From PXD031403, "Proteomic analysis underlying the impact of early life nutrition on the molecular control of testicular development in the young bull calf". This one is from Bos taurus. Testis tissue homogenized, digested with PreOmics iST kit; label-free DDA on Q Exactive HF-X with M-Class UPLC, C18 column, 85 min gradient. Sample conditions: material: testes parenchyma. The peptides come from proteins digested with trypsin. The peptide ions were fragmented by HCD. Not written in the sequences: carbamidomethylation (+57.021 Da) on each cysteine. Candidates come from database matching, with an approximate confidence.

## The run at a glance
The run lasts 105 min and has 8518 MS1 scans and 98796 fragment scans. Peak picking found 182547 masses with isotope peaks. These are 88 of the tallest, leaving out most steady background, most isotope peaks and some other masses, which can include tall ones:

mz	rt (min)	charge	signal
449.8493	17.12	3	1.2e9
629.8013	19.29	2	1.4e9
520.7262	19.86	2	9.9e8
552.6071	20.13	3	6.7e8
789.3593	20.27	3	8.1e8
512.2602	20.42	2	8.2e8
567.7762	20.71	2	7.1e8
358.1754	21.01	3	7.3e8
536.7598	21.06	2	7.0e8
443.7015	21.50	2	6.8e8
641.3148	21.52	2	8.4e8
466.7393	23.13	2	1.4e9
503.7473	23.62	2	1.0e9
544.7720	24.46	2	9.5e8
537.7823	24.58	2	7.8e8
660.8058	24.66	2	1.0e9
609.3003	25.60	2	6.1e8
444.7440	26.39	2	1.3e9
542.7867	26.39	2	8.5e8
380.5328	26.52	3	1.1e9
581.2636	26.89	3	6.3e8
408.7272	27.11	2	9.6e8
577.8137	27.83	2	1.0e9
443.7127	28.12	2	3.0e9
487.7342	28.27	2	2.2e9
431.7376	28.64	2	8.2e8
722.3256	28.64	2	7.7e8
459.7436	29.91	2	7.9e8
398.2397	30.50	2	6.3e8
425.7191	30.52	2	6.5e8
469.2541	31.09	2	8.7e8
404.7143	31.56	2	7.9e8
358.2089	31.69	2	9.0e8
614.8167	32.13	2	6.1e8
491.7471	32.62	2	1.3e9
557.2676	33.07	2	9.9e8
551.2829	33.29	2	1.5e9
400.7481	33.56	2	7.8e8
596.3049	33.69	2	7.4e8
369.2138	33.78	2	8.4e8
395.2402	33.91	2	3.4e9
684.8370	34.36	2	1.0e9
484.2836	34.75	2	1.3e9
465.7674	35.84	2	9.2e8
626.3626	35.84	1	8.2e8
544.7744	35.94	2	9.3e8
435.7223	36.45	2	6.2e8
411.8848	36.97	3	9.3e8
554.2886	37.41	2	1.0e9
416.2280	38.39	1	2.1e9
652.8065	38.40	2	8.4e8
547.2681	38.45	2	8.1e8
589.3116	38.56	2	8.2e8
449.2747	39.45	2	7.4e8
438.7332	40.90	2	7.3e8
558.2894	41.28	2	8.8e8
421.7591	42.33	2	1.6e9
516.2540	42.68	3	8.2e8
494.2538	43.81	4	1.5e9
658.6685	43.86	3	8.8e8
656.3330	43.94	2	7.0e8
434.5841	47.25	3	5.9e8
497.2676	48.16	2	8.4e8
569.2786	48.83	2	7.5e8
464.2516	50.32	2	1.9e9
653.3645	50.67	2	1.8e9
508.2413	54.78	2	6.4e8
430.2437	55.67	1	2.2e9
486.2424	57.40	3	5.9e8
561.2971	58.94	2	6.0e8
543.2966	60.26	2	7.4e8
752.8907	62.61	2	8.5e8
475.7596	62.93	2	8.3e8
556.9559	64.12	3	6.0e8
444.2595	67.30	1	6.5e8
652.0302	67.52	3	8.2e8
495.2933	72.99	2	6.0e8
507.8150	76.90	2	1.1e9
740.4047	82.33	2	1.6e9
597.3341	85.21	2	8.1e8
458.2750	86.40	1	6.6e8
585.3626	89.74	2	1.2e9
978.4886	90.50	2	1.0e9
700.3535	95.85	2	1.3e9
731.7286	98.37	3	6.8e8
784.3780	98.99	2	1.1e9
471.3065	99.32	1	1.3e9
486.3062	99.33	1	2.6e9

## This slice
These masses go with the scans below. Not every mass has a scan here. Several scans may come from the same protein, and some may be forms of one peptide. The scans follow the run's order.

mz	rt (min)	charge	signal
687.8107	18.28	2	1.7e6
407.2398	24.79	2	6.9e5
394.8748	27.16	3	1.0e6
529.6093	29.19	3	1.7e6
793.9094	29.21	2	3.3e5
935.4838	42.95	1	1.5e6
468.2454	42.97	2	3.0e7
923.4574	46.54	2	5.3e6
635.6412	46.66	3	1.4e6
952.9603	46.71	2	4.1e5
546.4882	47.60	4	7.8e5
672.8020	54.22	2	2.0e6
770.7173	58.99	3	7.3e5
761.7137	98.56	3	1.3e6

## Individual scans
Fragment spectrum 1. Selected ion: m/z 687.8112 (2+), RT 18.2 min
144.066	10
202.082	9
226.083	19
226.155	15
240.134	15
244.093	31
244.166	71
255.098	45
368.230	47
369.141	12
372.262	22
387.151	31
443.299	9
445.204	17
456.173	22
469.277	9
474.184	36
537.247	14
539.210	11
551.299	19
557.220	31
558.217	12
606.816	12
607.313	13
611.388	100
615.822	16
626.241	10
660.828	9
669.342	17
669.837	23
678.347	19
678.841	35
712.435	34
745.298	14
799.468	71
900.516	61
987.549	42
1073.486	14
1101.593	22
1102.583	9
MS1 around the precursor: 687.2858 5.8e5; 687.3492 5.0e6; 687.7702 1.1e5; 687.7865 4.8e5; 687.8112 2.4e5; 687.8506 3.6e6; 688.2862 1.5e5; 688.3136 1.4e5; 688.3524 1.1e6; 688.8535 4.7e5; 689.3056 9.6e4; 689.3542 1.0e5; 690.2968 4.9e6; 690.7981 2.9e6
Peak labels:
| m/z | ion |
|---|---|
| 445.204 | y8^2 |
| 537.247 | y10^2 |
| 1073.486 | y10 |
Rank 1: TAEPSPEQDGTSR, low, 60%; or something else, low, 40%

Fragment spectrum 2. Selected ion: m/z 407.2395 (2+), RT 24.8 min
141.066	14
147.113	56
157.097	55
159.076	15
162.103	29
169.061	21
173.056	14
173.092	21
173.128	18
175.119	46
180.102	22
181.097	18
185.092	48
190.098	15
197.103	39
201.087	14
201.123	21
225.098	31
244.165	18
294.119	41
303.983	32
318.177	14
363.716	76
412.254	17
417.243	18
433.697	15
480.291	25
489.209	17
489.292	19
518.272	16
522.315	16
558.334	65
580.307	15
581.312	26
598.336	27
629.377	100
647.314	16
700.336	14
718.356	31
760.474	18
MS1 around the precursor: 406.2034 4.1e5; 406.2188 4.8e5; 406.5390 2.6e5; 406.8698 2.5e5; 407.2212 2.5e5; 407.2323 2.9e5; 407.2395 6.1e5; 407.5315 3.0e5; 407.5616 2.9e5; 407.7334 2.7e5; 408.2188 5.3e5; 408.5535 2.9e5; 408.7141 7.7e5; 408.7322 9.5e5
Peak labels: none made
Rank 1: unassigned

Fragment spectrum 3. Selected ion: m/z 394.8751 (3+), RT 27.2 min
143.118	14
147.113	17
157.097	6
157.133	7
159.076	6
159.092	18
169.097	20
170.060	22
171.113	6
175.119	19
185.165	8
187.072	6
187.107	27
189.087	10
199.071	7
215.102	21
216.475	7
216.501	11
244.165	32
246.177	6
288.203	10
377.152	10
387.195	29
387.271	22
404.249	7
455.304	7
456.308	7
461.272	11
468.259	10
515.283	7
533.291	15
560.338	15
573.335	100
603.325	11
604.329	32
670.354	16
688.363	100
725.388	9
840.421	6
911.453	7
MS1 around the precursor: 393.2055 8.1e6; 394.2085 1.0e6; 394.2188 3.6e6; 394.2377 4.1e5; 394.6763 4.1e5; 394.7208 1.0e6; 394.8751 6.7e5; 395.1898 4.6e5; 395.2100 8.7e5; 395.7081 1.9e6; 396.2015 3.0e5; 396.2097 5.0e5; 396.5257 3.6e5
Peak labels:
| m/z | ion |
|---|---|
| 147.113 | y1 |
| 159.076 | b2 |
| 244.165 | y2 |
| 468.259 | y4 |
| 725.388 | y7 |
| 840.421 | y8 |
| 911.453 | y9 |
Rank 1: TGIADGSLSHPK, high, 90%

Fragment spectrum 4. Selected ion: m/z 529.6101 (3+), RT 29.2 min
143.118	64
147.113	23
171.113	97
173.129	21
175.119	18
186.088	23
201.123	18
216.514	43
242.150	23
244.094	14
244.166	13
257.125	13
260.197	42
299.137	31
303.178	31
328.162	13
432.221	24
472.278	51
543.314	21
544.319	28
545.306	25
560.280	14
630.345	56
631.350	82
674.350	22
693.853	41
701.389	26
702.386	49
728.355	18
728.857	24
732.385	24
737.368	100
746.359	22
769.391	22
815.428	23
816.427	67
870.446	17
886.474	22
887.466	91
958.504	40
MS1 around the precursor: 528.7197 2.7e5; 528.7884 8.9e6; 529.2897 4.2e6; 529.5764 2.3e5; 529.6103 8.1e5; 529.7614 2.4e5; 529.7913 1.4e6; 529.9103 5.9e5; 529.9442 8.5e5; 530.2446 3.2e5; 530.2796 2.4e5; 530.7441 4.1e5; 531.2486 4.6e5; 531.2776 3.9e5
Peak labels:
| m/z | ion |
|---|---|
| 173.129 | a2 |
| 175.119 | y1 |
| 201.123 | b2 |
| 303.178 | y2 |
| 432.221 | y3 |
| 545.306 | y4 |
| 674.350 | y5 |
| 693.853 | y11^2 |
| 728.857 | y12-NH3^2 |
| 737.368 | y12^2 |
Rank 1: LSQRPTTEELEQR, very high, 99%
Probable second peptide in the scan: VAANASAPDLK, charge 2, m/z 528.79; its peaks: y1 147.113, b2 171.113, b3 242.150, y2 260.197, y4 472.278, y5 543.314, y6 630.345, y7 701.389, y8 815.428

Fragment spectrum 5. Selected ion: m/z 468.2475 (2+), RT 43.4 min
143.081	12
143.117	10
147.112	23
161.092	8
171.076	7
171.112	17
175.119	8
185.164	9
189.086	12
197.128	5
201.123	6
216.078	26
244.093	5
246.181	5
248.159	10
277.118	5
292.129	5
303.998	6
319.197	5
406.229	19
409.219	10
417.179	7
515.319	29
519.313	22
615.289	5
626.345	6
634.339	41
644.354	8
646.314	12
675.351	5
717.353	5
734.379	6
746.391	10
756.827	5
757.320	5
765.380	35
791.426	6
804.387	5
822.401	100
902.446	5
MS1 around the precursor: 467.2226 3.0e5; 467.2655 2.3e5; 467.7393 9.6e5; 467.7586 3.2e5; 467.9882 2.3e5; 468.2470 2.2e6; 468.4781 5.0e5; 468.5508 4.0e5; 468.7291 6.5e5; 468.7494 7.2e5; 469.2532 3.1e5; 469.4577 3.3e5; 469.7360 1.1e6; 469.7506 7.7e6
Peak labels:
| m/z | ion |
|---|---|
| 143.117 | a2 |
| 147.112 | y1 |
| 171.112 | b2 |
| 201.123 | int(IS) |
| 248.159 | y2 |
| 319.197 | y3 |
| 406.229 | y4 |
| 417.179 | b4 |
| 519.313 | y5 |
| 634.339 | y6 |
| 765.380 | y7 |
| 804.387 | y8-H2O |
| 822.401 | y8 |
Rank 1: LGMDISATK, very high, 99%

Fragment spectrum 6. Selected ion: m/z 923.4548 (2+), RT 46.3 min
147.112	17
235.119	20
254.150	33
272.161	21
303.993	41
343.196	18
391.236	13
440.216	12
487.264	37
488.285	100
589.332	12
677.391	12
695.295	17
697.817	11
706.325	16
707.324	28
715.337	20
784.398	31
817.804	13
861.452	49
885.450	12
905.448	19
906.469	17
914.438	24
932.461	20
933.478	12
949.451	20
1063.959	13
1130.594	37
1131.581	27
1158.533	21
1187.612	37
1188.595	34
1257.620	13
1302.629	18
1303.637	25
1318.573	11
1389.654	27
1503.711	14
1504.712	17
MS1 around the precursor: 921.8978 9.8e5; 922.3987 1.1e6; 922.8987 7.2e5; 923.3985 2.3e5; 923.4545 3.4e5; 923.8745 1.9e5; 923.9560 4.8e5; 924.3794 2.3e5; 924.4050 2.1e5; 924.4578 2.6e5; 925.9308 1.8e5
Peak labels:
| m/z | ion |
|---|---|
| 147.112 | y1 |
| 254.150 | b3-H2O |
| 272.161 | b3 |
| 343.196 | b4 |
| 391.236 | y3 |
| 440.216 | b5-NH3 |
| 488.285 | y4 |
| 589.332 | y5 |
| 861.452 | y8 |
| 914.438 | b10 |
| 1130.594 | y11 |
| 1187.612 | y12 |
| 1302.629 | y13 |
| 1303.637 | y13 M+1 |
| 1389.654 | y14 |
| 1503.711 | y15 |
| 1504.712 | y15 M+1 |
Rank 1: ASIANSDGPTAGSQTPPFK, very high, 99%

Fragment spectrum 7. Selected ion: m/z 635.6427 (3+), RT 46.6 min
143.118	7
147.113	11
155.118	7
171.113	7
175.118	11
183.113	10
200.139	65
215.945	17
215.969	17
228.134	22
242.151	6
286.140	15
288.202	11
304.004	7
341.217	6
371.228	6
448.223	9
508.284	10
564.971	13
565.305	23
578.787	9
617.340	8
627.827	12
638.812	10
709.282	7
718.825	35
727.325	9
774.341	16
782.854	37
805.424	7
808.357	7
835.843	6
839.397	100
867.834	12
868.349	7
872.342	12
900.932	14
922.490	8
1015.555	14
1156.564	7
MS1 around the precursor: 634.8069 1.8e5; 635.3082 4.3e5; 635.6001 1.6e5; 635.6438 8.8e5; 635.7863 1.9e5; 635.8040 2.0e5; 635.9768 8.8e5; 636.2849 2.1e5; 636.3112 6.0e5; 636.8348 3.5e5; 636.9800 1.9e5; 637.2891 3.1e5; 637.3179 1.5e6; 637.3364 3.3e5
Peak labels:
| m/z | ion |
|---|---|
| 175.118 | y1 |
| 200.139 | a2 |
| 228.134 | b2 |
| 242.151 | int(LQ) |
| 288.202 | y2 |
| 341.217 | b3 |
| 638.812 | y10^2 |
| 718.825 | y11^2 |
| 774.341 | y12-NH3^2 |
| 782.854 | y12^2 |
| 839.397 | y13^2 |
Rank 1: NILQCTSEEERQEIR, high, 90%

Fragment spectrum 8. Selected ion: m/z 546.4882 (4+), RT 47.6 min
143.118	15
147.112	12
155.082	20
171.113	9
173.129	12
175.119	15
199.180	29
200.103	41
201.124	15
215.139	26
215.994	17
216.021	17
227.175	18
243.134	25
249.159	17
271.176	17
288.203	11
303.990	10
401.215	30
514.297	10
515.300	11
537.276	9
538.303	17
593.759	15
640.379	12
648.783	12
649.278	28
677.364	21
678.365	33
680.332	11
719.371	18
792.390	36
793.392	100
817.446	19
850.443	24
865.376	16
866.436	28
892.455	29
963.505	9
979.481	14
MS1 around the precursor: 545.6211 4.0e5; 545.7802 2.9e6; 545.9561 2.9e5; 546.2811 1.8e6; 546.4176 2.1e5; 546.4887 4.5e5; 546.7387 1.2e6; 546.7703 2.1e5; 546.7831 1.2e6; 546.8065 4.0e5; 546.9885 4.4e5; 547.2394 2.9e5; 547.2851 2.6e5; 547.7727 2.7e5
Peak labels:
| m/z | ion |
|---|---|
| 175.119 | y1 |
| 648.783 | y11-H2O^2 |
| 649.278 | y11-NH3^2 |
Rank 1: YGDGEFTVQ[Deamidated]STTGHCVHMR, very low, 25%; or something else, moderate, 75%

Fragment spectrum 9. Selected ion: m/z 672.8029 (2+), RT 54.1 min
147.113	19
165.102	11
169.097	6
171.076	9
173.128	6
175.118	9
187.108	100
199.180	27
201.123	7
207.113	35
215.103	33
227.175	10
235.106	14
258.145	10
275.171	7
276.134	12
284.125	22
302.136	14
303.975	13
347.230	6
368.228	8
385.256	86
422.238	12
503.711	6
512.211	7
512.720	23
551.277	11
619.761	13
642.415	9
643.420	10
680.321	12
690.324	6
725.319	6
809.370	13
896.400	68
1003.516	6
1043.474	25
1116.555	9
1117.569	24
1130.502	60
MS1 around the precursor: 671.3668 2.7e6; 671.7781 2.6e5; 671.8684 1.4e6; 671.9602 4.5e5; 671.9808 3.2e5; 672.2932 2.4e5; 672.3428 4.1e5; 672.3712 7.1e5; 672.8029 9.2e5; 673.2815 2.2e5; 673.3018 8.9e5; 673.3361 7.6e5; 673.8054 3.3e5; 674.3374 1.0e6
Peak labels:
| m/z | ion |
|---|---|
| 147.113 | y1 |
| 187.108 | a2 |
| 207.113 | int(SF-CO) |
| 215.103 | b2 |
| 235.106 | int(SF) |
| 258.145 | y2-NH3 |
| 275.171 | y2 |
| 276.134 | int(FQ) |
| 284.125 | b3-H2O |
| 302.136 | b3 |
| 422.238 | y3 |
| 551.277 | y4 |
| 680.321 | y5 |
| 809.370 | y6 |
| 896.400 | y7 |
| 1043.474 | y8 |
| 1130.502 | y9 |
Rank 1: DVSFSEEEFQK, very high, 99%

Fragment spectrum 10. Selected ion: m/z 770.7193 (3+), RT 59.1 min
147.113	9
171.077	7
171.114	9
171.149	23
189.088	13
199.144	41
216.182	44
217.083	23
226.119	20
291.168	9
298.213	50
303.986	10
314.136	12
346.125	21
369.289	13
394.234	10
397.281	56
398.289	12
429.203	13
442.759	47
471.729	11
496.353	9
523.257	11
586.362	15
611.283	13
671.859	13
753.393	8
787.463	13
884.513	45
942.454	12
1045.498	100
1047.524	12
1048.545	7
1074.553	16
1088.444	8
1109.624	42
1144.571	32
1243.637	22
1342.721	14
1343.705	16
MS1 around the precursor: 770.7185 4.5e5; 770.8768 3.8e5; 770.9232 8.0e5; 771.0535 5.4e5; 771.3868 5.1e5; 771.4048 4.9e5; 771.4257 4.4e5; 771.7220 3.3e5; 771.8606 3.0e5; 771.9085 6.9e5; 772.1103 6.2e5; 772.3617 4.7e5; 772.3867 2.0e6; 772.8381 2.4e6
Peak labels:
| m/z | ion |
|---|---|
| 189.088 | a2 |
| 217.083 | b2 |
| 346.125 | b3 |
| 394.234 | y7^2 |
| 442.759 | y8^2 |
| 787.463 | y7 |
| 884.513 | y8 |
| 1047.524 | y18^2 |
| 1088.444 | b9 |
| 1109.624 | y10 |
Rank 1: SEEIEEENQIPQPPPIAHPR, high, 90%

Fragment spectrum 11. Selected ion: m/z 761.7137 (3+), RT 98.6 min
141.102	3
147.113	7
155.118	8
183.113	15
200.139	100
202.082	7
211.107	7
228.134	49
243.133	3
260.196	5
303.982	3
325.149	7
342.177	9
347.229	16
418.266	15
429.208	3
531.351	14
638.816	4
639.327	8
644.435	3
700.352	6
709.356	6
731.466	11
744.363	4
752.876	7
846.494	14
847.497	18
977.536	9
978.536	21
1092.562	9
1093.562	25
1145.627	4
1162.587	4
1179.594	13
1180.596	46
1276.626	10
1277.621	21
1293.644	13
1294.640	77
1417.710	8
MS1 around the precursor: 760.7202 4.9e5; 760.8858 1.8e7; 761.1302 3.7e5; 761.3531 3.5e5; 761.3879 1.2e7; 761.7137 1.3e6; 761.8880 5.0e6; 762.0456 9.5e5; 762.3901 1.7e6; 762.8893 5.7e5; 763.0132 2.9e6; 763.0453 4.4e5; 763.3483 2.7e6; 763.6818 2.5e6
Peak labels: none made
Rank 1: unidentified

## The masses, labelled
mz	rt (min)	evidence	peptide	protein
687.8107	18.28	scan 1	TAEPSPEQDGTSR (uncertain)	PALM2, if the peptide is right
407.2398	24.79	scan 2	unknown	-
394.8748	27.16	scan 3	TGIADGSLSHPK	PALM2
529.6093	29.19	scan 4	LSQRPTTEELEQR	PHACTR2
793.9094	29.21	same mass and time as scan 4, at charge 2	LSQRPTTEELEQR	PHACTR2
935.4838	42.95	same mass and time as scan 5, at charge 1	LGMDISATK	FARSB
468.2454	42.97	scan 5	LGMDISATK	FARSB
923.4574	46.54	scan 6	ASIANSDGPTAGSQTPPFK	PHACTR2
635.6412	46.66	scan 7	NILQCTSEEERQEIR	PHACTR2
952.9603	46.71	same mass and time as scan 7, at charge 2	NILQCTSEEERQEIR	PHACTR2
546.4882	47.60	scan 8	YGDGEFTVQ[Deamidated]STTGHCVHMR (only a guess)	HNRNPF, if the peptide is right
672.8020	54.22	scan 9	DVSFSEEEFQK	RILPL1
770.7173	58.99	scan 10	SEEIEEENQIPQPPPIAHPR	RILPL1
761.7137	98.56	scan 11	unknown	-

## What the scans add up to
- Scans 4, 6 and 7: 3 peptides of Phosphatase and actin regulator (PHACTR2, A0AAA9RUN2). These scans cover residues 22-40, 500-514 and 525-537 of its 638 residues.
- Scans 9 and 10: 2 peptides of RILP-like protein 1 (RILPL1, Q17QG3). These scans cover residues 141-151 and 325-344 of its 403 residues.